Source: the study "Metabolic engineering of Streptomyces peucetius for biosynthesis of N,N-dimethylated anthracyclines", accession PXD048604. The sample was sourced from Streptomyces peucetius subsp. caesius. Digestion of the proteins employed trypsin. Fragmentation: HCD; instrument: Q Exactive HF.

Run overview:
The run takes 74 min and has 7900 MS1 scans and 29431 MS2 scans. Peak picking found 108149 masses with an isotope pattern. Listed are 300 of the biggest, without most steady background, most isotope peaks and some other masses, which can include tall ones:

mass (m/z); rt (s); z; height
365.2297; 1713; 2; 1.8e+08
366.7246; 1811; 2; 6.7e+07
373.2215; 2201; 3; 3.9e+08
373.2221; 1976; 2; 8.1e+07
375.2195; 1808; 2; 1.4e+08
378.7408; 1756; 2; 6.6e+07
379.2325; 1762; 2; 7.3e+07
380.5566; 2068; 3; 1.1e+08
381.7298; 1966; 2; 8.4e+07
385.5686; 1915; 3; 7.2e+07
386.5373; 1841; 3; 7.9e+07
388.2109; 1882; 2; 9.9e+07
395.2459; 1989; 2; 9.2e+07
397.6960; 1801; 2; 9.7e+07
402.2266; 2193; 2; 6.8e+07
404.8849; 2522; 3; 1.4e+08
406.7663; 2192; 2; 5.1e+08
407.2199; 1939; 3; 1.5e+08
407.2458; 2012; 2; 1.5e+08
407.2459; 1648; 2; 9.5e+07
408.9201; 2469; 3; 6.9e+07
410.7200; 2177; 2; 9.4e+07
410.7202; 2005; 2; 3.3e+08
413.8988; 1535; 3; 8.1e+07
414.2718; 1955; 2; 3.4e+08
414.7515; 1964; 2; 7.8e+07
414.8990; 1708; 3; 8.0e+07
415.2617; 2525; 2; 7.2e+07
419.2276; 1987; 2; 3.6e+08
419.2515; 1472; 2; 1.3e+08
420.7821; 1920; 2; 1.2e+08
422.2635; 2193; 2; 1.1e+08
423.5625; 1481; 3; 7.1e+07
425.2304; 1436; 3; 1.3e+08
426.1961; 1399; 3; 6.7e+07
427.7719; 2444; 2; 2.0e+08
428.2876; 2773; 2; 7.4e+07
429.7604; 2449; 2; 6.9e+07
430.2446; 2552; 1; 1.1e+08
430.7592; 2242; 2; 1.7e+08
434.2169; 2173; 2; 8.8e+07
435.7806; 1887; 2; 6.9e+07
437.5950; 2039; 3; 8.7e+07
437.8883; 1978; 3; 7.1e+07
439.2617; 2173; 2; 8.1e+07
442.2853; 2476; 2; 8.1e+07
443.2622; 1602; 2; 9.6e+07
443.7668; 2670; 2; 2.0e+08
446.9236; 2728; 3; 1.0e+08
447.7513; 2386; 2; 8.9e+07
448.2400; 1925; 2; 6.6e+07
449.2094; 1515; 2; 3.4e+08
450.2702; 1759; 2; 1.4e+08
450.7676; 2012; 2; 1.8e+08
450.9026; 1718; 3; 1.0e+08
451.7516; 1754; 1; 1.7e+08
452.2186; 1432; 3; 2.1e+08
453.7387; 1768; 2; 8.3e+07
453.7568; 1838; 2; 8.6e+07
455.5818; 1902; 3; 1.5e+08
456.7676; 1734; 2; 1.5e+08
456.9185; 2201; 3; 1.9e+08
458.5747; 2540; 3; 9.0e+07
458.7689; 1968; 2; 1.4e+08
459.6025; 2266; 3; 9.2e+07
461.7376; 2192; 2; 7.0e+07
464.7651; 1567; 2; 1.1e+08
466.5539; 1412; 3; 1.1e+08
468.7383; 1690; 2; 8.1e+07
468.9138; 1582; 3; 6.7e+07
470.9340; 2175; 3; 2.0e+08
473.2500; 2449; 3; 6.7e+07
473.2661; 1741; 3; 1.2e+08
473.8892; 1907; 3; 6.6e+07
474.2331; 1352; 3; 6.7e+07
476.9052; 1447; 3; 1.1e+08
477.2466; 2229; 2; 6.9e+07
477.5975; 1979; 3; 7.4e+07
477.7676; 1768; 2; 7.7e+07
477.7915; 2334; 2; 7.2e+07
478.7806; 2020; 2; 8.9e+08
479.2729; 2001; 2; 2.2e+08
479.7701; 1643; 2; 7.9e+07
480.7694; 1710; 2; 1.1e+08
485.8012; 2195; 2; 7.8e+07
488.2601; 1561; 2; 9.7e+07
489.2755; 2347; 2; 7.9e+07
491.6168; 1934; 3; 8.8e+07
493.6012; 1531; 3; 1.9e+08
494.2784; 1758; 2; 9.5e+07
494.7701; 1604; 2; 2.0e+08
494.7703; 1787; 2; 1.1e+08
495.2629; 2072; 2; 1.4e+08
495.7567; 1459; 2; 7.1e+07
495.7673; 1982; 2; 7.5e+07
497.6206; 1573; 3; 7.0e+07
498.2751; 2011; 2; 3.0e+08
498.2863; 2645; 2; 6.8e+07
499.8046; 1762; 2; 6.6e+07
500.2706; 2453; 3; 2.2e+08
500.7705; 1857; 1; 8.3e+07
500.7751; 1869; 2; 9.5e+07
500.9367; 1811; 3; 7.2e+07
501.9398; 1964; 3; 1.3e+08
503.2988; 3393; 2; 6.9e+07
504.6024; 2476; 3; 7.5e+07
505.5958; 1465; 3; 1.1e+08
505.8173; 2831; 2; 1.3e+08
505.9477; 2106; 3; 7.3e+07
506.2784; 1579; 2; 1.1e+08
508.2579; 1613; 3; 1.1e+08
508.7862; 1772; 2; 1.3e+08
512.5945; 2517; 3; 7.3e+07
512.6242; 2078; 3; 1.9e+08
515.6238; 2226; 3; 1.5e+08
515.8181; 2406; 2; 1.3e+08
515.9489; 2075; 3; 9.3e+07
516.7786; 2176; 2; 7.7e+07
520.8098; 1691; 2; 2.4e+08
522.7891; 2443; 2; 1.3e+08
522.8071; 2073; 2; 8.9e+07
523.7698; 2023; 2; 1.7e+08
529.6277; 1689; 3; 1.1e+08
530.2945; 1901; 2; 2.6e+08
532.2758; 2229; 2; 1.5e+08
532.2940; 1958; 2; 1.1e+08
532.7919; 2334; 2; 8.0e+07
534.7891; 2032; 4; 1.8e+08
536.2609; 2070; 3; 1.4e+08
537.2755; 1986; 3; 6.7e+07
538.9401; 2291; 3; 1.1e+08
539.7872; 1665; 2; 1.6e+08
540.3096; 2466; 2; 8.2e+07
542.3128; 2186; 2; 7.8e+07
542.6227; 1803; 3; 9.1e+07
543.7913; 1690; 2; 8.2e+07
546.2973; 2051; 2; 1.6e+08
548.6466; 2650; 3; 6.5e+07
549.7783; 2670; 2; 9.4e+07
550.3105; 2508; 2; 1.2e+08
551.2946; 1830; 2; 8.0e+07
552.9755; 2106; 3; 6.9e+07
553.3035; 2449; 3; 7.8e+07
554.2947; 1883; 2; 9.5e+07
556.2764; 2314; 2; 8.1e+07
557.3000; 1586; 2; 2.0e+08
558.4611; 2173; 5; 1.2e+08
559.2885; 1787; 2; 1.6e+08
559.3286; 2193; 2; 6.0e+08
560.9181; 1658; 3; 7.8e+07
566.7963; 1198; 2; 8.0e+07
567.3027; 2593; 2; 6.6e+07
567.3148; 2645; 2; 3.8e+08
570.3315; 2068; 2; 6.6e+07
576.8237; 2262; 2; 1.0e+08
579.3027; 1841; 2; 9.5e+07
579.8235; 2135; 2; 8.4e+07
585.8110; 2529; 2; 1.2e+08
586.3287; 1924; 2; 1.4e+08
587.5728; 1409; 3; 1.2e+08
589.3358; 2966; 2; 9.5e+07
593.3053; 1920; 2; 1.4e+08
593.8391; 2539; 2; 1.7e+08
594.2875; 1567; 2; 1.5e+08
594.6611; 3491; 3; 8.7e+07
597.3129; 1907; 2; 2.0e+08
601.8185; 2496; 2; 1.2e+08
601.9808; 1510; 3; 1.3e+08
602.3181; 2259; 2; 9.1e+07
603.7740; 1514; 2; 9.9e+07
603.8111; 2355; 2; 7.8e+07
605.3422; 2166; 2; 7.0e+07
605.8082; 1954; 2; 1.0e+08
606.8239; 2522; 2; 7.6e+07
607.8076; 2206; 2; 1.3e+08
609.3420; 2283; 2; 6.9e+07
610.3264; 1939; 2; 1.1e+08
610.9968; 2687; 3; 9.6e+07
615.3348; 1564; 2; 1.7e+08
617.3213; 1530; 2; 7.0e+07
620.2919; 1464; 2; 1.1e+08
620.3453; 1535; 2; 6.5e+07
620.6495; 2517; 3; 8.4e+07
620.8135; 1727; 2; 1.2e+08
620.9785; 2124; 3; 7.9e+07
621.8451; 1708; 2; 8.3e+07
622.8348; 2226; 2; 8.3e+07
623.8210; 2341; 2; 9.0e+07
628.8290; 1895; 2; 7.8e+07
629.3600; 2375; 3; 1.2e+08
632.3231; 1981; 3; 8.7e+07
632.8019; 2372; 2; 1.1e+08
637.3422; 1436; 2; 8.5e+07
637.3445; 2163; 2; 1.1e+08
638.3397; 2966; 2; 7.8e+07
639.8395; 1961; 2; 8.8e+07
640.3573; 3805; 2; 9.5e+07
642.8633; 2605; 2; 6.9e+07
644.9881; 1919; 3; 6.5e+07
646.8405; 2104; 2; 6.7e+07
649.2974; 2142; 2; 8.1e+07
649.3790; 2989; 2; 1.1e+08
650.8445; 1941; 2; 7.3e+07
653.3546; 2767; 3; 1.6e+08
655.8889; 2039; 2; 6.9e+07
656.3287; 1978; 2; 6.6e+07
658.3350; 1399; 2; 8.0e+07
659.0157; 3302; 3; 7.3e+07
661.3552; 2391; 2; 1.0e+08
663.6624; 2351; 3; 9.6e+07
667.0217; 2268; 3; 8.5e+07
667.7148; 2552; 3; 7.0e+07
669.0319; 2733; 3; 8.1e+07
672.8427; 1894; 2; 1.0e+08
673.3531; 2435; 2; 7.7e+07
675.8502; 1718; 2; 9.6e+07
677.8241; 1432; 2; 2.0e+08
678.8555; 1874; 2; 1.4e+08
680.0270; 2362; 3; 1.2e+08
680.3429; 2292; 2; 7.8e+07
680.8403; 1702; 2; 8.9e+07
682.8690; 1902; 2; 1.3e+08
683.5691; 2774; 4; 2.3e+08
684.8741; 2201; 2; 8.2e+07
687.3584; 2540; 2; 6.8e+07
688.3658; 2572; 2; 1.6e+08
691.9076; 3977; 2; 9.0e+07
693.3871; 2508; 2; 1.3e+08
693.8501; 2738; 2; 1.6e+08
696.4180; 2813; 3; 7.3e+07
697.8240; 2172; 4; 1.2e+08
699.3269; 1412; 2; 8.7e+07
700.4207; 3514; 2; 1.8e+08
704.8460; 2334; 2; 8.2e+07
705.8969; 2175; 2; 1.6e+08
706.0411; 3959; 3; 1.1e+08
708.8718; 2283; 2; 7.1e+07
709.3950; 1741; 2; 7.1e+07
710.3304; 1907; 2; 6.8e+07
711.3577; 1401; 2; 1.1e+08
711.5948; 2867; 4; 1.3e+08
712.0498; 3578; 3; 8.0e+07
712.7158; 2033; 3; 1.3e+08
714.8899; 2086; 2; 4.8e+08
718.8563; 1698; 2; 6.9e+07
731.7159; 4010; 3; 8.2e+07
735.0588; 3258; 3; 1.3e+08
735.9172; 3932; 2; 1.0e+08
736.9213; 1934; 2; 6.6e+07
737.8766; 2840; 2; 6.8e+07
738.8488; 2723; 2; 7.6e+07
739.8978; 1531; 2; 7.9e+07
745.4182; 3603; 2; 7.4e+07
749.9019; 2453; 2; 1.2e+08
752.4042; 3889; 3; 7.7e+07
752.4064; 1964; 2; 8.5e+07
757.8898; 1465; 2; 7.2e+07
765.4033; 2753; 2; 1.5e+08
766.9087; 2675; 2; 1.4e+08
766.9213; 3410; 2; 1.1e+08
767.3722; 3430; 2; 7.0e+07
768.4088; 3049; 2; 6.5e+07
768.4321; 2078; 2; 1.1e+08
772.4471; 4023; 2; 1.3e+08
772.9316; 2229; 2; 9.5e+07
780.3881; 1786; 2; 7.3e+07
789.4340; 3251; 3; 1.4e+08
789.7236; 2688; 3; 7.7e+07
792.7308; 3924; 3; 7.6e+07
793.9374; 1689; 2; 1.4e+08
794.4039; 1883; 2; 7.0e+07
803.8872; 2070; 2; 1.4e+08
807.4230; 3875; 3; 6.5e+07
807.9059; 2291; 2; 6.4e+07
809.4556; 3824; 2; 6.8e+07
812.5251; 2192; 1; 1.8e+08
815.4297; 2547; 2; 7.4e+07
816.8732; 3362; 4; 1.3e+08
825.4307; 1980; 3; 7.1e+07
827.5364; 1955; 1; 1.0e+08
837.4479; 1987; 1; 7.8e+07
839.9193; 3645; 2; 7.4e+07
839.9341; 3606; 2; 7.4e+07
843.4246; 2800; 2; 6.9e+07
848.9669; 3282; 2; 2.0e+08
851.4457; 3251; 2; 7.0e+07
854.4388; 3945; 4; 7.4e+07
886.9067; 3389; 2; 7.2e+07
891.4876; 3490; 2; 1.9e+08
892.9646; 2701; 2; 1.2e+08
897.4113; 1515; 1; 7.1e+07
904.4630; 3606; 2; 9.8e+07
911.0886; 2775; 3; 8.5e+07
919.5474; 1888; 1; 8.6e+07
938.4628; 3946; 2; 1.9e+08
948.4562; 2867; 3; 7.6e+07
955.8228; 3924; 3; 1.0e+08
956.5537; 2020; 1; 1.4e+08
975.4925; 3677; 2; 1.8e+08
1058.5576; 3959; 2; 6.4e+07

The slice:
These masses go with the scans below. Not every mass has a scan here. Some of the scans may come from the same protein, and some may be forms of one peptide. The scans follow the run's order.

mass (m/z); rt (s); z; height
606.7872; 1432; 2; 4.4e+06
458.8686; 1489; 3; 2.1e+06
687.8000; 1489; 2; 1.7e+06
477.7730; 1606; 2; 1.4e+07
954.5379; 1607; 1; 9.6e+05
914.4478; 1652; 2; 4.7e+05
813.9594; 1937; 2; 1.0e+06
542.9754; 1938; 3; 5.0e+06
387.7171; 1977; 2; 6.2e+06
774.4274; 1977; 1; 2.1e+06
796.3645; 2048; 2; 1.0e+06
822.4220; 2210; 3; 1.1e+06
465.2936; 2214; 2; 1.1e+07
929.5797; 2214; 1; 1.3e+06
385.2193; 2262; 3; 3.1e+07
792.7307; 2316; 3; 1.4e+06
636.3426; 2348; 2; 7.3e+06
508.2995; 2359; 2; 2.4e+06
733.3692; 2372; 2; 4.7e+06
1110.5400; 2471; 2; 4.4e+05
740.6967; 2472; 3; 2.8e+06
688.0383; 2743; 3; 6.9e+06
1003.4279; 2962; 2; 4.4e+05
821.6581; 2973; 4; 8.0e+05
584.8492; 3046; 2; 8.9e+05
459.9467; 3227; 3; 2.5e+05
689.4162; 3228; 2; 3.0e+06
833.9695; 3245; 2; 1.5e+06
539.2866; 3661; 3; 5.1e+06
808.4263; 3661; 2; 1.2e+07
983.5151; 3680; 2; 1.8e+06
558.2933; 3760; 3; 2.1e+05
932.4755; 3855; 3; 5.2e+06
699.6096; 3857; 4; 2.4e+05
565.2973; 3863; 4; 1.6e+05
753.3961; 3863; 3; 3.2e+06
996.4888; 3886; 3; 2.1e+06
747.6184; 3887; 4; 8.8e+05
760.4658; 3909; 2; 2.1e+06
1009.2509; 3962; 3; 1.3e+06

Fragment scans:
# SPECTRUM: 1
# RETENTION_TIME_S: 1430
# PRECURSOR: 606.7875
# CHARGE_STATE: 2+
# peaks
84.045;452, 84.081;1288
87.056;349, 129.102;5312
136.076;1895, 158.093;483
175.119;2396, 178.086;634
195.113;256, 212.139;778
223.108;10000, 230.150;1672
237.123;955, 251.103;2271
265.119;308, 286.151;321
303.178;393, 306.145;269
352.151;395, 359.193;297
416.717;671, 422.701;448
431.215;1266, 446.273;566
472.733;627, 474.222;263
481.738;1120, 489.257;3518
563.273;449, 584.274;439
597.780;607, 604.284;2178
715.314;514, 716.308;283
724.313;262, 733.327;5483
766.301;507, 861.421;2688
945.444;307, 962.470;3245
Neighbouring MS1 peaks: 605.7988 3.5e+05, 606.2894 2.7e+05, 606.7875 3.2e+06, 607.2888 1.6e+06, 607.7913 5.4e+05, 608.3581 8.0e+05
Peaks accounted for: y1 at 175.12; y4 at 489.26; y5 at 604.28; b6 at 724.31; y1-NH3 at 158.09; prec-H2O++ at 597.78; int AAY at 306.15; Y immonium at 136.08
Assignment: M[Oxidation]AAYRDGWAR (0.40)

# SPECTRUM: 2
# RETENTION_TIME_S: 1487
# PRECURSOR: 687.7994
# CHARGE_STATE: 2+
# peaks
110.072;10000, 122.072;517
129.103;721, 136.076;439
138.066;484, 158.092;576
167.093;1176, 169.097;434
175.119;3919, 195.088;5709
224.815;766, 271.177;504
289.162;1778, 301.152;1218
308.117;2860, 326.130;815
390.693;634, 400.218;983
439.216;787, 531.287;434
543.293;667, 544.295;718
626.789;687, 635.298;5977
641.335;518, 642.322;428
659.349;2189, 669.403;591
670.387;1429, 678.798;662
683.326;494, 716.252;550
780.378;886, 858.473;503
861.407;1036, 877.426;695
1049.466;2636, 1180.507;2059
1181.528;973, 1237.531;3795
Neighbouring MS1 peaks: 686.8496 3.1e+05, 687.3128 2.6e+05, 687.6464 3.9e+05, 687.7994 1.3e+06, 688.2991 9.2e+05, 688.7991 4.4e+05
Peaks accounted for: y1 at 175.12; y2 at 289.16; y4 at 531.29; y5 at 659.35; y7 at 861.41; y9 at 1049.47; y10 at 1180.51; y11 at 1237.53; b2 at 195.09; b3 at 326.13; b7 at 716.25; y1-NH3 at 158.09; y5-H2O at 641.34; y5-NH3 at 642.32; b3-H2O at 308.12; a2 at 167.09; prec-H2O++ at 678.80; H immonium at 110.07
Assignment: HGMGMSDQIENR (0.99)
Source protein: Argininosuccinate synthase (argG, A0ABY6IEV7)

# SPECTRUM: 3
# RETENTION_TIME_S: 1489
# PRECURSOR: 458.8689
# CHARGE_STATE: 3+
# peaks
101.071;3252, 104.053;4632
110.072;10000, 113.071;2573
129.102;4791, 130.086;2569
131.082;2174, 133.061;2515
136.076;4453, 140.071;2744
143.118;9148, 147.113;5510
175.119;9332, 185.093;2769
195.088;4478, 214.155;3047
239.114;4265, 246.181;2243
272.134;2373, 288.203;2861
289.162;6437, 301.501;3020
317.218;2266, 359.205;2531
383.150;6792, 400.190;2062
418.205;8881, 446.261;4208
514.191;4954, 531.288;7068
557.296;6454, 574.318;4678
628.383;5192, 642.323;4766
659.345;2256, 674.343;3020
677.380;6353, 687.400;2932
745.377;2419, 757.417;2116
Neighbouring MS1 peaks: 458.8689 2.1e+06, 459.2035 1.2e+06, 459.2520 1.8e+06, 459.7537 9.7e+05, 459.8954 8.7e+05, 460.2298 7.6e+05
Same neutral mass as scan 2, at another charge and at about the same time. Shared peaks include that scan's b2, y1, y2, y4 and y5.
Peaks accounted for: y1 at 175.12; y2 at 289.16; y3 at 418.21; y4 at 531.29; y5 at 659.35; b2 at 195.09; b4 at 383.15; b5 at 514.19; y2-NH3 at 272.13; y3-H2O at 400.19; y5-NH3 at 642.32; Q immonium at 101.07; M immonium at 104.05; H immonium at 110.07
Assignment: HGMGMSDQIENR (0.99)
Source protein: Argininosuccinate synthase (argG, A0ABY6IEV7)

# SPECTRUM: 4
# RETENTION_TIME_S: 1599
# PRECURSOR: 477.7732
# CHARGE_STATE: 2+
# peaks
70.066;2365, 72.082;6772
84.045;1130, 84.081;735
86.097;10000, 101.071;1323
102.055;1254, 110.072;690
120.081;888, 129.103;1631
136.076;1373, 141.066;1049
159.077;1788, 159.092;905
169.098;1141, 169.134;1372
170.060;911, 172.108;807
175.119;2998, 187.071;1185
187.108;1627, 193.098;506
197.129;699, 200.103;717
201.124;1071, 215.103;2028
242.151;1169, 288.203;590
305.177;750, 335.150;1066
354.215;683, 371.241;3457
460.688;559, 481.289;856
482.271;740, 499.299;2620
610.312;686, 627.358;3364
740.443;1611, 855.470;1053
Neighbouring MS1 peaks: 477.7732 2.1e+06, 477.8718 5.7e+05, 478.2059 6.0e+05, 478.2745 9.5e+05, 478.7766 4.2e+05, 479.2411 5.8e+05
Peaks accounted for: y1 at 175.12; y3 at 371.24; y4 at 499.30; y5 at 627.36; y6 at 740.44; y7 at 855.47; b2 at 215.10; y3-NH3 at 354.22; y4-H2O at 481.29; y4-NH3 at 482.27; a2 at 187.11; int PV-CO at 169.13; int PV at 197.13; int IQ at 242.15; P immonium at 70.07; V immonium at 72.08; Q-NH3 immonium at 84.05; L/I immonium at 86.10; Q immonium at 101.07
Assignment: VDIQQPVR (0.99)

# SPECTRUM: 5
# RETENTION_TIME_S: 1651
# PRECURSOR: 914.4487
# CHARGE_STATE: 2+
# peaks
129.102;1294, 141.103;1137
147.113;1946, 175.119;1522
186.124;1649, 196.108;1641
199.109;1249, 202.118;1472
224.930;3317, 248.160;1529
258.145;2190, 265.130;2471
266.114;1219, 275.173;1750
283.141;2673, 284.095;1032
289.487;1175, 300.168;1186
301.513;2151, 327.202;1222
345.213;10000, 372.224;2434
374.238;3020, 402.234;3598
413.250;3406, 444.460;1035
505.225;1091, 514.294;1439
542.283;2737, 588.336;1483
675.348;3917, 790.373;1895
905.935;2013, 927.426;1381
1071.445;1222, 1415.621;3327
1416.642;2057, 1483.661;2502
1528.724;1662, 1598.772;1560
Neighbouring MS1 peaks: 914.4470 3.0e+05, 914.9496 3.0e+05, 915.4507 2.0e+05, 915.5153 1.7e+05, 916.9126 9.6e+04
Peaks accounted for: nothing assigned
Assignment: no peptide assigned

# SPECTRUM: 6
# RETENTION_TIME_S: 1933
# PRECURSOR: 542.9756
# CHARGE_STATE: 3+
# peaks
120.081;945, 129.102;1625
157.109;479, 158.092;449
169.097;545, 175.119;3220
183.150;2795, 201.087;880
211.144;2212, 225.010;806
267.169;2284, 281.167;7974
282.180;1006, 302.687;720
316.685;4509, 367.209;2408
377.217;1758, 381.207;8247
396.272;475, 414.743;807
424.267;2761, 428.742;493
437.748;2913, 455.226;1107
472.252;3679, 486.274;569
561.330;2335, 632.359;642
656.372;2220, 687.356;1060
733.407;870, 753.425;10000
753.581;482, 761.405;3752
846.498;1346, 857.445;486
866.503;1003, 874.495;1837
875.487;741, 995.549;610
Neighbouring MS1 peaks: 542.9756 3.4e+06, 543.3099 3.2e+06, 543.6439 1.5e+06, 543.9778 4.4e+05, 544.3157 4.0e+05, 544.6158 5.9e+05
Peaks accounted for: y1 at 175.12; y4 at 472.25; y6 at 656.37; y7 at 753.43; y7++ at 377.22; y8 at 866.50; y9 at 995.55; b4 at 424.27; b5 at 561.33; b5++ at 281.17; b6 at 632.36; b6++ at 316.69; b7 at 761.41; b7++ at 381.21; b8 at 874.50; b8++ at 437.75; b9++ at 486.27; y1-H2O at 157.11; y1-NH3 at 158.09; y4-NH3 at 455.23; b8-H2O++ at 428.74; a4 at 396.27; a7 at 733.41; a8 at 846.50; int AP at 169.10; int LP-CO at 183.15; int AE at 201.09; int LP at 211.14; int PLA at 282.18
Assignment: RPVAHAELPLAPAER (0.99)

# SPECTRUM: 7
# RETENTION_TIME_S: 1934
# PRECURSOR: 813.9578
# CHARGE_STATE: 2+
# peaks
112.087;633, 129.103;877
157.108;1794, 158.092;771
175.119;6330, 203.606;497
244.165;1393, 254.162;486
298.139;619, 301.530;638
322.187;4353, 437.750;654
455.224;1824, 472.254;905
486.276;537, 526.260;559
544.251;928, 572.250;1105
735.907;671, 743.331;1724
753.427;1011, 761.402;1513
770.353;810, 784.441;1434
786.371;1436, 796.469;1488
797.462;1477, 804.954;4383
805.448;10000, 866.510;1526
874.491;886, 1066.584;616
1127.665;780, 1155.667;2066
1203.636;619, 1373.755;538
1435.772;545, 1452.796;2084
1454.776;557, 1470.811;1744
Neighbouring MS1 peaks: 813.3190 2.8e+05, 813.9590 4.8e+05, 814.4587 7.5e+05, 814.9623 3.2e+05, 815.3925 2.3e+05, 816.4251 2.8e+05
Same neutral mass as scan 6, at another charge and at about the same time. Recurring here: scan 6's b7, b8, b8++, b9++, y1, y4, y7 and y8.
Peaks accounted for: y1 at 175.12; y4 at 472.25; y7 at 753.43; y8 at 866.51; y10 at 1066.58; y13 at 1373.76; y14 at 1470.81; y14++ at 735.91; b2 at 254.16; b7 at 761.40; b8 at 874.49; b8++ at 437.75; b9++ at 486.28; b11 at 1155.67; b14 at 1452.80; y1-H2O at 157.11; y1-NH3 at 158.09; y4-NH3 at 455.22; y5-NH3 at 526.26; b14-NH3 at 1435.77; a11 at 1127.67; prec-H2O++ at 804.95; prec-NH3++ at 805.45; int PAE at 298.14; R-NH3 immonium at 112.09
Assignment: RPVAHAELPLAPAER (0.99)

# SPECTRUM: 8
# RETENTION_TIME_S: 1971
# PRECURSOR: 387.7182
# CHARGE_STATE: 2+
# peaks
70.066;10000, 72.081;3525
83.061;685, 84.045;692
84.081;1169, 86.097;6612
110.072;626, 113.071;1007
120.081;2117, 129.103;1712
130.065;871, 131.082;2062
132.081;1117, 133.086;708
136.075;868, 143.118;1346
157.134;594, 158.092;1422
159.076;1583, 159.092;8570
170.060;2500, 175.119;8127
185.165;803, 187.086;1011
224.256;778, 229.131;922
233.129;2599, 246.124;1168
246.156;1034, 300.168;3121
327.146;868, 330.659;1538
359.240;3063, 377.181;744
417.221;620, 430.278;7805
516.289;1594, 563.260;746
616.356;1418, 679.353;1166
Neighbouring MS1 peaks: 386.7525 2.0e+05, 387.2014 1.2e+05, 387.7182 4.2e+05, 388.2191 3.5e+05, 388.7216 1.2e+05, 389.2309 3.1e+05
Peaks accounted for: y1 at 175.12; y2 at 246.16; y3 at 359.24; y4 at 430.28; y5 at 616.36; b2 at 159.08; y1-NH3 at 158.09; y2-NH3 at 229.13; y5-NH3++ at 300.17; b3-H2O at 327.15; a2 at 131.08; L/I immonium at 86.10; W immonium at 159.09
Assignment: ASWAIAR (0.99)
Source protein: 4-hydroxy-tetrahydrodipicolinate synthase (dapA, A0ABY6ICP1)

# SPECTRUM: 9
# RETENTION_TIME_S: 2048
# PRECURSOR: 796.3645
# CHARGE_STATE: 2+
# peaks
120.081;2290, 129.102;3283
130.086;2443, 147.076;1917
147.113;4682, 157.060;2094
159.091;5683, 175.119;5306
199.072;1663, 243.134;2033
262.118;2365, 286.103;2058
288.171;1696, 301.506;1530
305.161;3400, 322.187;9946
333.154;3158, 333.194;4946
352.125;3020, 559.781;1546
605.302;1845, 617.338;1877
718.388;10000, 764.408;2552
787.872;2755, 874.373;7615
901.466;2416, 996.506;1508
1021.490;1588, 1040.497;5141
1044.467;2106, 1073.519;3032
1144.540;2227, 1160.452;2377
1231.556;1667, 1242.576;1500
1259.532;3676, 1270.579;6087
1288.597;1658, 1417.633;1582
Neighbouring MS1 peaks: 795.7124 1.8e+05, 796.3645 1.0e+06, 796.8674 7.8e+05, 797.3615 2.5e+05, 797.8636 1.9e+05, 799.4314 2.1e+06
Peaks accounted for: y1 at 147.11; y2 at 333.19; y5 at 617.34; y6 at 764.41; y7 at 901.47; y9 at 1073.52; y10 at 1144.54; y12 at 1288.60; y13 at 1417.63; b12 at 1160.45; b13 at 1259.53; y1-H2O at 129.10; y1-NH3 at 130.09; y12-H2O at 1270.58; b2-H2O at 157.06; b3-H2O at 286.10; a2 at 147.08; int FGQ at 333.15; F immonium at 120.08; W immonium at 159.09
Assignment: SSEGSAGDHFGQVWK (0.99)

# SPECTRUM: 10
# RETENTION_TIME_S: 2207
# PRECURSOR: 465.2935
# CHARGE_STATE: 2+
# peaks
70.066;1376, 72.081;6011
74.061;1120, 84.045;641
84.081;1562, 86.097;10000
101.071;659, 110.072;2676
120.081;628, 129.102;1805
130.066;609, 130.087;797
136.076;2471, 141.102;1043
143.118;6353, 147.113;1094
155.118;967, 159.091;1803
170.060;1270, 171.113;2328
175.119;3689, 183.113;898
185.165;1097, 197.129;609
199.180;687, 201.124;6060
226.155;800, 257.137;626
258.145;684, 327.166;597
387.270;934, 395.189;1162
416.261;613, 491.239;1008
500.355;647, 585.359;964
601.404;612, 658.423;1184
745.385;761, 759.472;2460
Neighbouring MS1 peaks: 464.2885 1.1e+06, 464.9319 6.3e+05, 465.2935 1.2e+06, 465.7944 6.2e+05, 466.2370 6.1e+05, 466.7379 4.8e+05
Peaks accounted for: y1 at 175.12; y3 at 387.27; y4 at 500.36; y5 at 601.40; y6 at 658.42; y7 at 759.47; b2 at 171.11; a2 at 143.12; int VT-H2O at 183.11; int VT at 201.12; int VTG at 258.15; V immonium at 72.08; T immonium at 74.06; L/I immonium at 86.10
Assignment: AVTGTLLVR (0.99)
Source protein: Argininosuccinate synthase (argG, A0ABY6IEV7)

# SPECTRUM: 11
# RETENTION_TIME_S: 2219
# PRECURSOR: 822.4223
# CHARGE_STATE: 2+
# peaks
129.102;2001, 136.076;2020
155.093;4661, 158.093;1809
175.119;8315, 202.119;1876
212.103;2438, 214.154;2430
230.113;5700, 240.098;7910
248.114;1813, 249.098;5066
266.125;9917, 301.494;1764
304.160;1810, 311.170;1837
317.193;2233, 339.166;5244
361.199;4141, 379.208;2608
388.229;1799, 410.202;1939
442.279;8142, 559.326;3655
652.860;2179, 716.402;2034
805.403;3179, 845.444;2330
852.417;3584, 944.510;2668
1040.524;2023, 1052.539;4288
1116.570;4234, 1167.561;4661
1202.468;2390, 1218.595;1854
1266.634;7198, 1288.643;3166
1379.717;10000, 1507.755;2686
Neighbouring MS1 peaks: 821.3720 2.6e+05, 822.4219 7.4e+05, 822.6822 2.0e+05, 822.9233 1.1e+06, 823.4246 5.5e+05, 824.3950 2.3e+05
Peaks accounted for: nothing assigned
Assignment: no peptide assigned

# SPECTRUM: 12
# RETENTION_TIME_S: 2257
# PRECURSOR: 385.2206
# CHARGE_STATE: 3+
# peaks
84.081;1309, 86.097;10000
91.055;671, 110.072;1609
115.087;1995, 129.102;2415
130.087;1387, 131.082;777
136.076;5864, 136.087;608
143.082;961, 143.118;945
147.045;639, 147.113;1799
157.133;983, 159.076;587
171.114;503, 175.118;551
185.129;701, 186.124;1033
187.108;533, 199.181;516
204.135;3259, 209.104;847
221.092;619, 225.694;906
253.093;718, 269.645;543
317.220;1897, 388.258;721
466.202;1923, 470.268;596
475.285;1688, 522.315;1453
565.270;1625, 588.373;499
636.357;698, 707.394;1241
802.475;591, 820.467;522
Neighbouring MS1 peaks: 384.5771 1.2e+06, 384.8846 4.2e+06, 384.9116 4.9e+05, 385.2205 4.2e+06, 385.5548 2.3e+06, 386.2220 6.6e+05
Peaks accounted for: y1 at 175.12; y4 at 522.32; y5 at 636.36; y6 at 707.39; b2 at 221.09; L/I immonium at 86.10; H immonium at 110.07; Y immonium at 136.08
Assignment: YGLLANPHLR (0.95)
Source protein: Argininosuccinate synthase (argG, A0ABY6IEV7)
Likely also present: AAAHDVLSALGK (3+), giving b2 at 143.08; y1 at 147.11; y2 at 204.14; y3 at 317.22; y4 at 388.26; b5 at 466.20; y5 at 475.29; b6 at 565.27; y6 at 588.37

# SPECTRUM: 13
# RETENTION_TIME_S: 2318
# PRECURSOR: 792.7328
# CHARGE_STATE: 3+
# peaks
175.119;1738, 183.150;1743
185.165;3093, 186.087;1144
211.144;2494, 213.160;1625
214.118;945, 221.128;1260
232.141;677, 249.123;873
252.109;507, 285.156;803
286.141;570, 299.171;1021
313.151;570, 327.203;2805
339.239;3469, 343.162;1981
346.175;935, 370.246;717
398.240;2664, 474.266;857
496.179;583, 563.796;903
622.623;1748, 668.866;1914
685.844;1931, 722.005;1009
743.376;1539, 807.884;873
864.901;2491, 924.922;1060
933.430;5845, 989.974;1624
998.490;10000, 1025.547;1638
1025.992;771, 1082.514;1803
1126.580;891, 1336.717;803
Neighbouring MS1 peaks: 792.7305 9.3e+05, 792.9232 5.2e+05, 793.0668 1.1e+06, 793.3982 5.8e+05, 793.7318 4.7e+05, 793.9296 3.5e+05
Peaks accounted for: y1 at 175.12; y11++ at 685.84; y13++ at 807.88; y14++ at 864.90; y15++ at 933.43; y16++ at 989.97; y18++ at 1082.51; b2 at 213.16; b3 at 327.20; b4 at 398.24; y15-NH3++ at 924.92; a2 at 185.17; a4 at 370.25; int VNA at 285.16; int NAI at 299.17; int HNED at 496.18
Assignment: LVNAIHNEDTLAQYYNEGRR (0.90)
Source protein: Argininosuccinate synthase (argG, A0ABY6IEV7)

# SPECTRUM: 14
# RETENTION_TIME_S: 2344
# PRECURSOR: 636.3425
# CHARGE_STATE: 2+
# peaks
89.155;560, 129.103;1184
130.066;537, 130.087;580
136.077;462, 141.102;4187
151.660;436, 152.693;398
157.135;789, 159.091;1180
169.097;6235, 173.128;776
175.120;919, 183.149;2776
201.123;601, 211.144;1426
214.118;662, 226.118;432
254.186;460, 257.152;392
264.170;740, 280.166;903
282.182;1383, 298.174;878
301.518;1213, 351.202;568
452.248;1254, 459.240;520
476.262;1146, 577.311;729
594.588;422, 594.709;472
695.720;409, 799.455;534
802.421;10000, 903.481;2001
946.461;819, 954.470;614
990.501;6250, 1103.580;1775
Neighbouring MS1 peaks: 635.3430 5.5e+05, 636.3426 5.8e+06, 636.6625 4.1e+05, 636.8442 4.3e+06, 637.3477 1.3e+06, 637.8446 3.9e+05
Peaks accounted for: y1 at 175.12; y4 at 476.26; y5 at 577.31; y7 at 802.42; y9 at 990.50; y10 at 1103.58; b2 at 169.10; b3 at 282.18; y4-NH3 at 459.24; b3-H2O at 264.17; b4-H2O at 351.20; b5-H2O at 452.25; a2 at 141.10; a3 at 254.19; int IS-CO at 173.13; int PI-CO at 183.15; int IS at 201.12; int PI at 211.14; int PQ at 226.12; int PIS-H2O at 280.17; int PIS at 298.17
Assignment: APISTPQTPFGR (0.99)
Source protein: 4-hydroxy-tetrahydrodipicolinate synthase (dapA, A0ABY6ICP1)

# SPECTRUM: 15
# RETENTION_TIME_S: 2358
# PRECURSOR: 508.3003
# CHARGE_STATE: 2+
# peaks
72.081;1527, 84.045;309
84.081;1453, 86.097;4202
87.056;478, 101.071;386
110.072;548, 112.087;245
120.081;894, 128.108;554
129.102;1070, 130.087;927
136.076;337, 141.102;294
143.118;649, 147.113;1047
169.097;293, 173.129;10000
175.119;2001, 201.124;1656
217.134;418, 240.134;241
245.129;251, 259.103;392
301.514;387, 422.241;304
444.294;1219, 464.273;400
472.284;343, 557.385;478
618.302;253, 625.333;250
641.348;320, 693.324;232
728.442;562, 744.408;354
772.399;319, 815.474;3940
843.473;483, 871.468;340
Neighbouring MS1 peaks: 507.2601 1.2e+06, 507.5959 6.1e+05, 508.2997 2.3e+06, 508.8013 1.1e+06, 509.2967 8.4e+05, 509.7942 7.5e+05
Peaks accounted for: y1 at 175.12; y4 at 444.29; y7 at 728.44; y8 at 815.47; b2 at 201.12; a2 at 173.13; int SGN at 259.10; V immonium at 72.08; L/I immonium at 86.10; N immonium at 87.06; R-NH3 immonium at 112.09
Assignment: SISGNLGLVR (0.99)
Source protein: Transport permease protein (OGH68_32825, A0ABY6IG89)

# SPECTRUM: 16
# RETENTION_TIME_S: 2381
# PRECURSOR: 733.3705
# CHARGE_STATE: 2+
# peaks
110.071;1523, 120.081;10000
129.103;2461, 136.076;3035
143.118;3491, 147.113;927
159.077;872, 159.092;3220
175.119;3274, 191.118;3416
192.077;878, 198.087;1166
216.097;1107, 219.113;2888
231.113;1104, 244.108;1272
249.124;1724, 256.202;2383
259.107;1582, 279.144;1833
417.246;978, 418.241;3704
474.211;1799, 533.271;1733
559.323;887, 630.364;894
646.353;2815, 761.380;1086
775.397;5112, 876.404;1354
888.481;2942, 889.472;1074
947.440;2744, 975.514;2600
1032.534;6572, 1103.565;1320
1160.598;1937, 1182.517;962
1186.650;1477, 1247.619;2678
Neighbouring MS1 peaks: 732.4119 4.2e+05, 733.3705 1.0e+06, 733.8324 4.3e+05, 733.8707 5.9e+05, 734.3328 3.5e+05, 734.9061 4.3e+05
Peaks accounted for: y1 at 175.12; y4 at 418.24; y5 at 533.27; y6 at 646.35; y7 at 775.40; y8 at 888.48; y9 at 975.51; y10 at 1032.53; y11 at 1103.57; y12 at 1160.60; y13 at 1247.62; b2 at 219.11; a2 at 191.12; int AS at 159.08; int ASG-H2O at 198.09; int ASG at 216.10; F immonium at 120.08
Assignment: FASGAGSIELDAATR (0.99)

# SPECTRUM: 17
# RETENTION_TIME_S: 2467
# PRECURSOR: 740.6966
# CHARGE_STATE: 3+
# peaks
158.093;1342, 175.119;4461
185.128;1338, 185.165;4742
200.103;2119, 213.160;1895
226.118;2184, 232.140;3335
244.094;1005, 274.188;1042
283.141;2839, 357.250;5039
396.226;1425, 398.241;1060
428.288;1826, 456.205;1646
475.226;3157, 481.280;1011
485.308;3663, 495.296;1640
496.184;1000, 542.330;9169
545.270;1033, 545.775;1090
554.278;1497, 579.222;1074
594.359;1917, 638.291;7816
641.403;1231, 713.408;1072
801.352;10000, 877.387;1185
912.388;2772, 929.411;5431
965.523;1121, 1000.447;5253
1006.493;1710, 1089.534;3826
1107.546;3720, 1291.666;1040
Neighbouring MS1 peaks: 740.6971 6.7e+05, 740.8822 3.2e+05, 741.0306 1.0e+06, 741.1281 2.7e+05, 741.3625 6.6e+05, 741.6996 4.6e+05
Against scan 13, the neutral mass is about 156.11 Da lighter. The peaks in common include that scan's b2, b4 and y1.
Peaks accounted for: y1 at 175.12; y2 at 232.14; y4 at 475.23; y5 at 638.29; y6 at 801.35; y7 at 929.41; y8 at 1000.45; b2 at 213.16; b4 at 398.24; b9 at 1006.49; b10 at 1107.55; b10++ at 554.28; b12 at 1291.67; y1-NH3 at 158.09; y7-NH3 at 912.39; y7-H2O++ at 456.21; b10-H2O at 1089.53; b10-H2O++ at 545.27; a2 at 185.17; int AI at 185.13; int AQ at 200.10; int NE at 244.09; b10-H2O++ isotope at 545.78
Assignment: LVNAIHNEDTLAQYYNEGR (0.99)
Source protein: Argininosuccinate synthase (argG, A0ABY6IEV7)

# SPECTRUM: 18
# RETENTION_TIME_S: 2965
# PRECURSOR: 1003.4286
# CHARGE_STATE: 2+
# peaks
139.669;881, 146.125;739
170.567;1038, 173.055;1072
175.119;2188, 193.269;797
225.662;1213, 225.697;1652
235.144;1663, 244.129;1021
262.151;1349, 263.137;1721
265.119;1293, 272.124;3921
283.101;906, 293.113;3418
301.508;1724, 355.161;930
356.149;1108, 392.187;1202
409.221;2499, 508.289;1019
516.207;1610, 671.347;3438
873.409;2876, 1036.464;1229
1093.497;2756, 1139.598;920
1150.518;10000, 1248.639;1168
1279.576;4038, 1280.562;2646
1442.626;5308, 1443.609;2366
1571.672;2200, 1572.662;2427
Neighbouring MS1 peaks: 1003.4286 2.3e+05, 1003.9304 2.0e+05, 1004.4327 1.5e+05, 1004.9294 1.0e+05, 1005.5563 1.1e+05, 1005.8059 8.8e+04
Peaks accounted for: y1 at 175.12; y2 at 262.15; y3 at 409.22; y4 at 508.29; y5 at 671.35; y7 at 873.41; y8 at 1036.46; y9 at 1093.50; y10 at 1150.52; y11 at 1279.58; y12 at 1442.63; y13 at 1571.67; b2 at 173.06; b3 at 272.12; y3-NH3 at 392.19; a3 at 244.13; int VY-CO at 235.14; int VY at 263.14; int YE-CO at 265.12; int YE at 293.11; y13 isotope at 1572.66
Assignment: GDVYEYEGGYSDYVFSR (0.99)

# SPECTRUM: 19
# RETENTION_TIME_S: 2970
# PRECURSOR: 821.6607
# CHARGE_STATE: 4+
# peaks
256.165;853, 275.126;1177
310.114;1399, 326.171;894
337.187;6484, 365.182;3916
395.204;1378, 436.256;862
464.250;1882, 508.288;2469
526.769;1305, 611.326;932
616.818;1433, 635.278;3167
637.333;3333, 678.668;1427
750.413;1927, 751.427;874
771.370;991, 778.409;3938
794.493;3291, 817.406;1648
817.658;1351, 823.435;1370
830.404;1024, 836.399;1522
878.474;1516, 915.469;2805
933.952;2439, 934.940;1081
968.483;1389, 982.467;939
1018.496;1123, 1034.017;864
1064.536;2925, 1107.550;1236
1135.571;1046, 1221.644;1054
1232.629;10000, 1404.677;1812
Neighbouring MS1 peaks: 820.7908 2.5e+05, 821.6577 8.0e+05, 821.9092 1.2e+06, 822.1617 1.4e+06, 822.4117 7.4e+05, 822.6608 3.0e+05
Peaks accounted for: y3 at 395.20; y4 at 508.29; y5 at 637.33; y6 at 750.41; y7 at 878.47; y9 at 1064.54; y10 at 1135.57; y11 at 1232.63; y11++ at 616.82; y13 at 1404.68; y14++ at 771.37; y17++ at 933.95; y19++ at 1034.02; y20++ at 1107.55; b4-NH3 at 365.18; b5-NH3 at 464.25; b8-H2O at 778.41; b9-H2O at 915.47; b10-H2O++ at 526.77; prec-NH3++++ at 817.41; int GVV at 256.17; int HH at 275.13; int DHG at 310.11; int PLD at 326.17; int PLDHGD at 635.28; prec-NH3++++ isotope at 817.66
Assignment: QPGVVLSDHHFTVPLDHGDPAGEQIELYGR (0.90)

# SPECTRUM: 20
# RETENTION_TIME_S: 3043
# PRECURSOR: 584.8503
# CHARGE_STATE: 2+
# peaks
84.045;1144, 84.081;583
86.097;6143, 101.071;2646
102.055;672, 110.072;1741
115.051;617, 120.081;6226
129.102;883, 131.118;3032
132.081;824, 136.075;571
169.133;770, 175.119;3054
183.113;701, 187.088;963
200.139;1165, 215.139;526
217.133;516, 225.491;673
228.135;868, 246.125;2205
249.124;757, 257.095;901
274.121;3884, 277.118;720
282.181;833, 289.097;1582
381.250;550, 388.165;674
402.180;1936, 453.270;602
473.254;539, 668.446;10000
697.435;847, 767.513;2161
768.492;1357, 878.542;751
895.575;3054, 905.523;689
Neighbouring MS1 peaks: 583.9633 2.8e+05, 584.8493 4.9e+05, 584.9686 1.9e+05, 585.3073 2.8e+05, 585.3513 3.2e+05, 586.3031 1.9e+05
Peaks accounted for: y1 at 175.12; y6 at 668.45; y7 at 767.51; y8 at 895.58; b2 at 274.12; b3 at 402.18; y8-NH3 at 878.54; a2 at 246.13; int QV-CO at 200.14; int QV at 228.14; int PLA at 282.18; int C[Carbamidomethyl]Q at 289.10; int VPLA at 381.25; int C[Carbamidomethyl]QV at 388.17; Q-NH3 immonium at 84.05; L/I immonium at 86.10; Q immonium at 101.07
Assignment: LC[Carbamidomethyl]QVPLAVLR (0.90)

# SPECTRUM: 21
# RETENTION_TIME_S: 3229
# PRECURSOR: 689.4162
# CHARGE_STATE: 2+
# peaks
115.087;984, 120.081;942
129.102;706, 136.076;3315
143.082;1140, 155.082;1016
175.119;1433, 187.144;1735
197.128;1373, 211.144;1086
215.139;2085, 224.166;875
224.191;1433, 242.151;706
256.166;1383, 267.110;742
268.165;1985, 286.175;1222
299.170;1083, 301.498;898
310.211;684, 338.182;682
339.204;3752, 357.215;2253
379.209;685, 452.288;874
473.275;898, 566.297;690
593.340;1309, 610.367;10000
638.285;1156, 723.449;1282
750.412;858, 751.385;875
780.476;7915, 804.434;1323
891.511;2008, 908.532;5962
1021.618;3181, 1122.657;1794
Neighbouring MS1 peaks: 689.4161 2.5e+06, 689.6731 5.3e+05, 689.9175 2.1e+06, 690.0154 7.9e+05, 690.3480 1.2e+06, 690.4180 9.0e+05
Peaks accounted for: y1 at 175.12; y6 at 610.37; y7 at 723.45; y8 at 780.48; y9 at 908.53; y10 at 1021.62; y11 at 1122.66; b2 at 143.08; b3 at 256.17; b4 at 357.22; y6-NH3 at 593.34; y9-NH3 at 891.51; b4-H2O at 339.20; b5-H2O at 452.29; a2 at 115.09; int GP at 155.08; int LT-CO at 187.14; int LT-H2O at 197.13; int LP at 211.14; int LT at 215.14; int LQ at 242.15; int GLP at 268.17; int ALT at 286.18; int LQG at 299.17
Assignment: AALTLQGLPAGPLR (0.99)
Source protein: 4-hydroxy-tetrahydrodipicolinate synthase (dapA, A0ABY6ICP1)

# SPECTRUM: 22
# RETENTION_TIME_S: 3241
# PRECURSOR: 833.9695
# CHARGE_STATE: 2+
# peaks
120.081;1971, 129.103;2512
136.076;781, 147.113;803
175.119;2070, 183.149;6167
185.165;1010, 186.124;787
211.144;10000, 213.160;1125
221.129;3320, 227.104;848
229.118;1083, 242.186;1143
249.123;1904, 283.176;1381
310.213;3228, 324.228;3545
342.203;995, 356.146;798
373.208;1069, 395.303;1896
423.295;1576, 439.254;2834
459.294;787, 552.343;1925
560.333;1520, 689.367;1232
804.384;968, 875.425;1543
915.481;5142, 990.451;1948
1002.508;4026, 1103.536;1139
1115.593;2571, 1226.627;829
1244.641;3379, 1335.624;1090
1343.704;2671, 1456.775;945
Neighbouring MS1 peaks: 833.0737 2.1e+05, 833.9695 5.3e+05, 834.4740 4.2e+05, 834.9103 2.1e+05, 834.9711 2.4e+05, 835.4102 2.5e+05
Peaks accounted for: y1 at 147.11; y4 at 459.29; y5 at 560.33; y8 at 915.48; y9 at 1002.51; y10 at 1115.59; y11 at 1244.64; y12 at 1343.70; y13 at 1456.78; b2 at 211.14; b3 at 324.23; b4 at 423.30; b5 at 552.34; y1-H2O at 129.10; y2-H2O at 242.19; y11-H2O at 1226.63; a2 at 183.15; a4 at 395.30; int LV-CO at 185.17; int LV at 213.16; int PE at 227.10; int VE at 229.12; int PLV at 310.21; int LVE at 342.20; int PEE at 356.15; int PLVE at 439.25
Assignment: LPLVELSPEETAQLK (0.99)
Source protein: 4-hydroxy-tetrahydrodipicolinate synthase (dapA, A0ABY6ICP1)

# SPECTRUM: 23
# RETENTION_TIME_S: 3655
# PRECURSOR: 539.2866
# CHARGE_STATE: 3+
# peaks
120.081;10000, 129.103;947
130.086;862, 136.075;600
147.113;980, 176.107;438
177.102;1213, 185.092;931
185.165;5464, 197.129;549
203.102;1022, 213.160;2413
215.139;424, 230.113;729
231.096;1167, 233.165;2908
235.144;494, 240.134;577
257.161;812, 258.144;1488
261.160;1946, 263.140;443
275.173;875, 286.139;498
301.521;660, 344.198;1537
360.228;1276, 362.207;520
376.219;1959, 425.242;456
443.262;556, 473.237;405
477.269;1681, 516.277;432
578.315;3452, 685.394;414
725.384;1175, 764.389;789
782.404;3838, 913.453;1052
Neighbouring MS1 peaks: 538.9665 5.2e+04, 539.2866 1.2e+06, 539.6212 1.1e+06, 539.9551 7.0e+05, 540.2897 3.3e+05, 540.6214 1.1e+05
Peaks accounted for: y1 at 147.11; y2 at 275.17; y3 at 376.22; y4 at 477.27; y5 at 578.32; y6 at 725.38; y7 at 782.40; y8 at 913.45; b2 at 213.16; b3 at 360.23; y1-H2O at 129.10; y1-NH3 at 130.09; y2-H2O at 257.16; y2-NH3 at 258.14; y7-H2O at 764.39; b6-H2O at 685.39; a2 at 185.17; int TT-H2O at 185.09; int LT-H2O at 197.13; int TT at 203.10; int LT at 215.14; int TQ at 230.11; int TE at 231.10; int IF-CO at 233.17; int IF at 261.16; int FLT-H2O at 344.20; int FLT at 362.21; F immonium at 120.08
Assignment: VIFLTEMGFTTTQK (0.99)

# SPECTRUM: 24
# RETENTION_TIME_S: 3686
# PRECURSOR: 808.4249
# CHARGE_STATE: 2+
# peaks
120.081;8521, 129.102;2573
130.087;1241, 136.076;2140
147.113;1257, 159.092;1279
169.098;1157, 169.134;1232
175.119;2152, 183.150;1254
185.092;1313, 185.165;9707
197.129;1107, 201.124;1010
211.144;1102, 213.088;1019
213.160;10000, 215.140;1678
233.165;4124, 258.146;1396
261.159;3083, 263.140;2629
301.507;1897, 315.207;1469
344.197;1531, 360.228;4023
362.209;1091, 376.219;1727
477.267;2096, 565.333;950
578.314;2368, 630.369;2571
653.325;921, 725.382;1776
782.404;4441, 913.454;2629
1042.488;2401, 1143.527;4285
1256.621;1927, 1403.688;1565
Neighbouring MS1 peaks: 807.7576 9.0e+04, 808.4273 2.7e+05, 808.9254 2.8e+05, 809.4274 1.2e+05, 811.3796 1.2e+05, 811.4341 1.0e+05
Same neutral mass as scan 23, in a different charge state. Recurring here: scan 23's b2, b3, y1, y3, y4, y5, y6 and y7.
Peaks accounted for: y1 at 147.11; y3 at 376.22; y4 at 477.27; y5 at 578.31; y6 at 725.38; y7 at 782.40; y9 at 1042.49; y10 at 1143.53; y11 at 1256.62; y12 at 1403.69; b2 at 213.16; b3 at 360.23; y1-H2O at 129.10; y1-NH3 at 130.09; y2-NH3 at 258.15; a2 at 185.17; int LT-H2O at 197.13; int LT at 215.14; int IF-CO at 233.17; int IF at 261.16; int FLT-H2O at 344.20; int FLT at 362.21; F immonium at 120.08
Assignment: VIFLTEMGFTTTQK (0.99)

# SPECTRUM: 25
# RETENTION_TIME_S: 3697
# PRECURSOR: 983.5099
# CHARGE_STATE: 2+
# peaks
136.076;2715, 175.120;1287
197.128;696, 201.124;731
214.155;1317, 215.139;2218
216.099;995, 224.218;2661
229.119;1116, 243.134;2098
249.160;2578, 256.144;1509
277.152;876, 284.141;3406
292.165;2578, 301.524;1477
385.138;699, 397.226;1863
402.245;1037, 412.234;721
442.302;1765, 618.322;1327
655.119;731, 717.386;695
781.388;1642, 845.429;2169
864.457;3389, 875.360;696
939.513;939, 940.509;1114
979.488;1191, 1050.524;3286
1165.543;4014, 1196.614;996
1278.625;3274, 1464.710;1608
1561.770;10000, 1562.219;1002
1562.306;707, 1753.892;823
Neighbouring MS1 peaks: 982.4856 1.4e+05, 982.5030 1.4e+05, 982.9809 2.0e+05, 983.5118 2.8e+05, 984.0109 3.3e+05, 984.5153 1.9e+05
Peaks accounted for: y1 at 175.12; y4 at 402.25; y6 at 618.32; y7 at 717.39; y8 at 864.46; y9 at 979.49; y10 at 1050.52; y11 at 1165.54; y12 at 1278.63; y13 at 1464.71; y14 at 1561.77; y14++ at 781.39; y15++ at 845.43; b2 at 277.15; a2 at 249.16; int LD-CO at 201.12; int EL-CO at 215.14; int LD at 229.12; int EL at 243.13; int PW-CO at 256.14; int PW at 284.14; int YK at 292.17; int PWL at 397.23; int KPW at 412.23; Y immonium at 136.08
Assignment: IYKPWLDADFVSELGGR (0.99)
Source protein: Argininosuccinate synthase (argG, A0ABY6IEV7)

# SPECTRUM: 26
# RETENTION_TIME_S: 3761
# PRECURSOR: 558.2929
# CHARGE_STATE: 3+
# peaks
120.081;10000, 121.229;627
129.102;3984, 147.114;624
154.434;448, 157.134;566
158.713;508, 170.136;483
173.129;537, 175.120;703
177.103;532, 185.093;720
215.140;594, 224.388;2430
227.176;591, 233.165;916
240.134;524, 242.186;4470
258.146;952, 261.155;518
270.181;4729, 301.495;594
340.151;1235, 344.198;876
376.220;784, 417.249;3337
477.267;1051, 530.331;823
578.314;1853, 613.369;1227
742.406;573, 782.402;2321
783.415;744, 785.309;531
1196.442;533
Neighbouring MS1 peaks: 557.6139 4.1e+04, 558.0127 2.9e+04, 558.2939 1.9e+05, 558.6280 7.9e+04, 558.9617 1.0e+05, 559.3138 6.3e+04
Compared with scan 23, this peptide measures about 57.02 Da heavier. Recurring here: that scan's y1, y3, y4, y5 and y7. Shifted by that mass: that scan's b2 to 270.18, b3 to 417.25.
Peaks accounted for: y1 at 147.11; y3 at 376.22; y4 at 477.27; y5 at 578.31; y7 at 782.40; b2 at 270.18; b3 at 417.25; b4 at 530.33; y2-NH3 at 258.15; b5-H2O at 613.37; b6-H2O at 742.41; a1 at 129.10; a2 at 242.19; int LT at 215.14; F immonium at 120.08
Assignment: [Carbamidomethyl]-VIFLTEMGFTTTQK (0.70)

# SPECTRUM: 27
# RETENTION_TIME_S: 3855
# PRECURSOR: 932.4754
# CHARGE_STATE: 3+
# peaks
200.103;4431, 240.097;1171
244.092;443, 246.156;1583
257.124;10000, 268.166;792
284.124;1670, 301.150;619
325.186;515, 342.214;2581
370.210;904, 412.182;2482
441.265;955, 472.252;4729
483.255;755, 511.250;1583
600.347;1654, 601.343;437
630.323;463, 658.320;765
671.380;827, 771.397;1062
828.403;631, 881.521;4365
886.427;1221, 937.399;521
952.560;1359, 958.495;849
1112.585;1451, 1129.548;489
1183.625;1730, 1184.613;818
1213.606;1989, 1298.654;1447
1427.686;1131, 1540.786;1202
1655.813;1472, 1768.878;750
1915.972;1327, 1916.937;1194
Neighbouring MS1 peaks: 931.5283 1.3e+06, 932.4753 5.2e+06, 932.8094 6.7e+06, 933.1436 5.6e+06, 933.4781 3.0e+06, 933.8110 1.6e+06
Peaks accounted for: y2 at 246.16; y4 at 472.25; y5 at 600.35; y6 at 671.38; y8 at 881.52; y8++ at 441.27; y9 at 952.56; y10 at 1112.59; y11 at 1183.63; y12 at 1298.65; y13 at 1427.69; y14 at 1540.79; y15 at 1655.81; y15++ at 828.40; y16 at 1768.88; y17 at 1915.97; y17++ at 958.50; y20++ at 1129.55; y22++ at 1213.61; b2 at 200.10; b3 at 257.12; b4 at 370.21; b3-NH3 at 240.10; a4 at 342.21; int DQ at 244.09; int GLP at 268.17; int PAD at 284.12; int PADQ at 412.18; int PADQV at 511.25; int PADQVF at 658.32
Assignment: AQGLPADQVFLDLEDAC[Carbamidomethyl]APLAKPEAR (0.99)

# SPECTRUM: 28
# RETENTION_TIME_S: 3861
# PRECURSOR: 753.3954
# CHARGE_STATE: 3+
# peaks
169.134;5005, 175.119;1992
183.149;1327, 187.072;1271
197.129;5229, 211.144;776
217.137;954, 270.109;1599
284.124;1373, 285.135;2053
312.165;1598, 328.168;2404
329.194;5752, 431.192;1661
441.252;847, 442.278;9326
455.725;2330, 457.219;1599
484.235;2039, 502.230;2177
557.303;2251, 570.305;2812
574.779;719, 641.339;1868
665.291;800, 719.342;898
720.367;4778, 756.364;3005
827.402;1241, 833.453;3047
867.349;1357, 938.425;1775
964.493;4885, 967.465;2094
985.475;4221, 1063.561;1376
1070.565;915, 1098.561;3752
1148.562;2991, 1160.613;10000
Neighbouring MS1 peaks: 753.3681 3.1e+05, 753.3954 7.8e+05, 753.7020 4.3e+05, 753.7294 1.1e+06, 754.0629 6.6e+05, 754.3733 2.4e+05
Peaks accounted for: y1 at 175.12; y3 at 329.19; y4 at 442.28; y5 at 557.30; y6 at 720.37; y7 at 833.45; y8 at 964.49; y9 at 1063.56; y10 at 1160.61; b2 at 285.14; b4 at 457.22; b5 at 570.31; b6 at 641.34; b7 at 756.36; b8 at 827.40; b10 at 985.48; b11 at 1098.56; y3-NH3 at 312.17; b9-H2O++ at 455.73; b10-H2O at 967.47; b10-H2O++ at 484.24; a11 at 1070.57; int PV-CO at 169.13; int LP-CO at 183.15; int AD at 187.07; int PV at 197.13; int LP at 211.14; int PVM at 328.17; int LPVM at 441.25; int PVMLYD at 719.34
Assignment: HFTAIADATGLPVMLYDIPGR (0.99)
Source protein: 4-hydroxy-tetrahydrodipicolinate synthase (dapA, A0ABY6ICP1)

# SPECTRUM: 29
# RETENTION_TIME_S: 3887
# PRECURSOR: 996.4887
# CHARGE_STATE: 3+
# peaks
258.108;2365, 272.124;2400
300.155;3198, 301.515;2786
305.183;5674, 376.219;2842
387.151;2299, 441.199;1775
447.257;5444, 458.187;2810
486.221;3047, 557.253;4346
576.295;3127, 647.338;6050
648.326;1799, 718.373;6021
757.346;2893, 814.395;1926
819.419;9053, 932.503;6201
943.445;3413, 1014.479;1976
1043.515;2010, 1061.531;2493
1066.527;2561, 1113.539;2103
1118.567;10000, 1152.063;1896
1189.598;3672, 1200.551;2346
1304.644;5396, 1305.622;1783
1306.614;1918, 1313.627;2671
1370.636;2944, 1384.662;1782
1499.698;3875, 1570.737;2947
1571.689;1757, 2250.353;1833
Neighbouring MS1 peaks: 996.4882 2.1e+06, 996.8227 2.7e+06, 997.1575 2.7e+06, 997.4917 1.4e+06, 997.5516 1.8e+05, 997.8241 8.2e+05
Peaks accounted for: y3 at 305.18; y4 at 376.22; y5 at 447.26; y6 at 576.30; y7 at 647.34; y8 at 718.37; y9 at 819.42; y10 at 932.50; y11 at 1061.53; y12 at 1118.57; y13 at 1189.60; y14 at 1304.64; y22++ at 1066.53; b3 at 300.16; b5 at 486.22; b6 at 557.25; b8 at 757.35; b14 at 1370.64; b15 at 1499.70; b16 at 1570.74; b27++ at 1306.61; int DAA at 258.11; int AAE at 272.12; int DAAE at 387.15
Assignment: AEVDAAEAVADRATEALDAGELTAAEAASAK (0.99)

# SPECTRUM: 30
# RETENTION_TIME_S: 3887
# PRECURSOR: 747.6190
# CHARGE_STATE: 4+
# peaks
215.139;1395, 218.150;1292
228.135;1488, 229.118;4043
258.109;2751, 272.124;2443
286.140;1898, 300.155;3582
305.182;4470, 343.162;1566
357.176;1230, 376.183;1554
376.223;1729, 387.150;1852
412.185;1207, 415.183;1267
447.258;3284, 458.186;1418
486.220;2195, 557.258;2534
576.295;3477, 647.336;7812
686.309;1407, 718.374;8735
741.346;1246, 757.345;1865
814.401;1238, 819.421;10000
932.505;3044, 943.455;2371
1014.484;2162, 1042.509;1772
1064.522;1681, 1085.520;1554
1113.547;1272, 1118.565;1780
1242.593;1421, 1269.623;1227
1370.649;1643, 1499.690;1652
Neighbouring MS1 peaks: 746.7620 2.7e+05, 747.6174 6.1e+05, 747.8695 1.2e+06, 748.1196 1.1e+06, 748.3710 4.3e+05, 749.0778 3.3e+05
The same neutral mass as scan 29, at another charge and at about the same time. The peaks in common include that scan's y4, y5, y6, y7, y8, y9, y10 and y12.
Peaks accounted for: y2 at 218.15; y3 at 305.18; y4 at 376.22; y5 at 447.26; y6 at 576.30; y7 at 647.34; y8 at 718.37; y9 at 819.42; y10 at 932.51; y12 at 1118.57; b3 at 300.16; b4 at 415.18; b5 at 486.22; b6 at 557.26; b7 at 686.31; b8 at 757.35; b13 at 1269.62; b14 at 1370.65; b15 at 1499.69; b15-H2O++ at 741.35; int LT at 215.14; int EV at 229.12; int DAA at 258.11; int AAE at 272.12; int VDA at 286.14; int AAEA at 343.16; int VDAA at 357.18; int DAAE at 387.15
Assignment: AEVDAAEAVADRATEALDAGELTAAEAASAK (0.99)

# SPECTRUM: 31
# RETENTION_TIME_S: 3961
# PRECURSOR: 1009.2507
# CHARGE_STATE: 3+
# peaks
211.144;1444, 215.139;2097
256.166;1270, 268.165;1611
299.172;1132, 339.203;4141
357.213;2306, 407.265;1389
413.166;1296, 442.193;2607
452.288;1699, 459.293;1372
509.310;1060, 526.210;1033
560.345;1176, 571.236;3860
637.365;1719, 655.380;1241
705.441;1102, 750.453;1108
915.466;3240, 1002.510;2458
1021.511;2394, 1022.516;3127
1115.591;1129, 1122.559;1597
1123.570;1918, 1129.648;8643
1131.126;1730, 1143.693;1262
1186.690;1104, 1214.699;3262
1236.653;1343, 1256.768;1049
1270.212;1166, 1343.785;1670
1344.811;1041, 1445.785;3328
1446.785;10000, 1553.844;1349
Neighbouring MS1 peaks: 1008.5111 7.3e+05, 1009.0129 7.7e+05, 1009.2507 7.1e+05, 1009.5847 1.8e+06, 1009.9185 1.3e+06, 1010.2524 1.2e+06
Compared with scan 22, the neutral mass is about 1358.81 Da heavier. Shared peaks include that scan's y4, y5, y8, y9 and y10.
Peaks accounted for: y4 at 459.29; y5 at 560.35; y8 at 915.47; y9 at 1002.51; y10 at 1115.59; y14 at 1553.84; y21++ at 1129.65; y23++ at 1214.70; b3 at 256.17; b4 at 357.21; b7 at 655.38; y24-NH3++ at 1270.21; b4-H2O at 339.20; b5-H2O at 452.29; b7-H2O at 637.37; b8-H2O at 750.45; b13-NH3 at 1186.69; int LP at 211.14; int LT at 215.14; int GLP at 268.17; int LQG at 299.17
Assignment: AALTLQGLPAGPLRLPLVELSPEETAQLK (0.90)
Source protein: 4-hydroxy-tetrahydrodipicolinate synthase (dapA, A0ABY6ICP1)

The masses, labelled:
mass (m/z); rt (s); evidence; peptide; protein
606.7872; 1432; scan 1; M[Oxidation]AAYRDGWAR (only a guess); -
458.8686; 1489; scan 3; HGMGMSDQIENR; argG
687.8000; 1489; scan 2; HGMGMSDQIENR; argG
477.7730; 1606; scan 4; VDIQQPVR; -
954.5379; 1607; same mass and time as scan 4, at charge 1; VDIQQPVR; -
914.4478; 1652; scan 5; unassigned; -
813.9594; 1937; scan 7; RPVAHAELPLAPAER; -
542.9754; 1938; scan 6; RPVAHAELPLAPAER; -
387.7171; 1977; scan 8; ASWAIAR; dapA
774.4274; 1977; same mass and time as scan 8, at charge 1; ASWAIAR; dapA
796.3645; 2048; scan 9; SSEGSAGDHFGQVWK; -
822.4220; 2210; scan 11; unassigned; -
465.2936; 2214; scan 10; AVTGTLLVR; argG
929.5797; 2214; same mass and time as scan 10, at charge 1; AVTGTLLVR; argG
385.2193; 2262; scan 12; YGLLANPHLR; argG
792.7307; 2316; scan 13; LVNAIHNEDTLAQYYNEGRR; argG
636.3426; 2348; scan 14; APISTPQTPFGR; dapA
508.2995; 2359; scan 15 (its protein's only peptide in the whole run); SISGNLGLVR; Transport permease protein (A0ABY6IG89) (rests on one peptide)
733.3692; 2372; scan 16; FASGAGSIELDAATR; -
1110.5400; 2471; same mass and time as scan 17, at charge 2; LVNAIHNEDTLAQYYNEGR; argG
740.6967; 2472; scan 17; LVNAIHNEDTLAQYYNEGR; argG
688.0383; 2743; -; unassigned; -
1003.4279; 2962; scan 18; GDVYEYEGGYSDYVFSR; -
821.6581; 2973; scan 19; QPGVVLSDHHFTVPLDHGDPAGEQIELYGR; -
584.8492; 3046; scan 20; LC[Carbamidomethyl]QVPLAVLR; -
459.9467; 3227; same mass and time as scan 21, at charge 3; AALTLQGLPAGPLR; dapA
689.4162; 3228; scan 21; AALTLQGLPAGPLR; dapA
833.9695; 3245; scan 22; LPLVELSPEETAQLK; dapA
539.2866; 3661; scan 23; VIFLTEMGFTTTQK; -
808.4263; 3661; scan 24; VIFLTEMGFTTTQK; -
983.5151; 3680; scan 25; IYKPWLDADFVSELGGR; argG
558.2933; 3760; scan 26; [Carbamidomethyl]-VIFLTEMGFTTTQK (uncertain); -
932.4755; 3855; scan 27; AQGLPADQVFLDLEDAC[Carbamidomethyl]APLAKPEAR; -
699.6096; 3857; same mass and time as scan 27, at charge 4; AQGLPADQVFLDLEDAC[Carbamidomethyl]APLAKPEAR; -
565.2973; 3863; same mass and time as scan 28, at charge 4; HFTAIADATGLPVMLYDIPGR; dapA
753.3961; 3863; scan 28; HFTAIADATGLPVMLYDIPGR; dapA
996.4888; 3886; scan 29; AEVDAAEAVADRATEALDAGELTAAEAASAK; -
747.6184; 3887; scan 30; AEVDAAEAVADRATEALDAGELTAAEAASAK; -
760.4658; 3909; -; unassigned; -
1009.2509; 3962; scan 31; AALTLQGLPAGPLRLPLVELSPEETAQLK; dapA

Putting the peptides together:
- Scans 2, 3, 10, 12, 13, 17 and 25: 6 peptides of Argininosuccinate synthase (argG, A0ABY6IEV7). These scans cover residues 108-116, 143-169, 271-282 and 307-326 of its 482 residues.
- Scans 8, 14, 21, 22, 28 and 31: 6 peptides of 4-hydroxy-tetrahydrodipicolinate synthase (dapA, A0ABY6ICP1). These scans cover residues 2-13, 127-147, 179-185 and 261-289 of its 299 residues.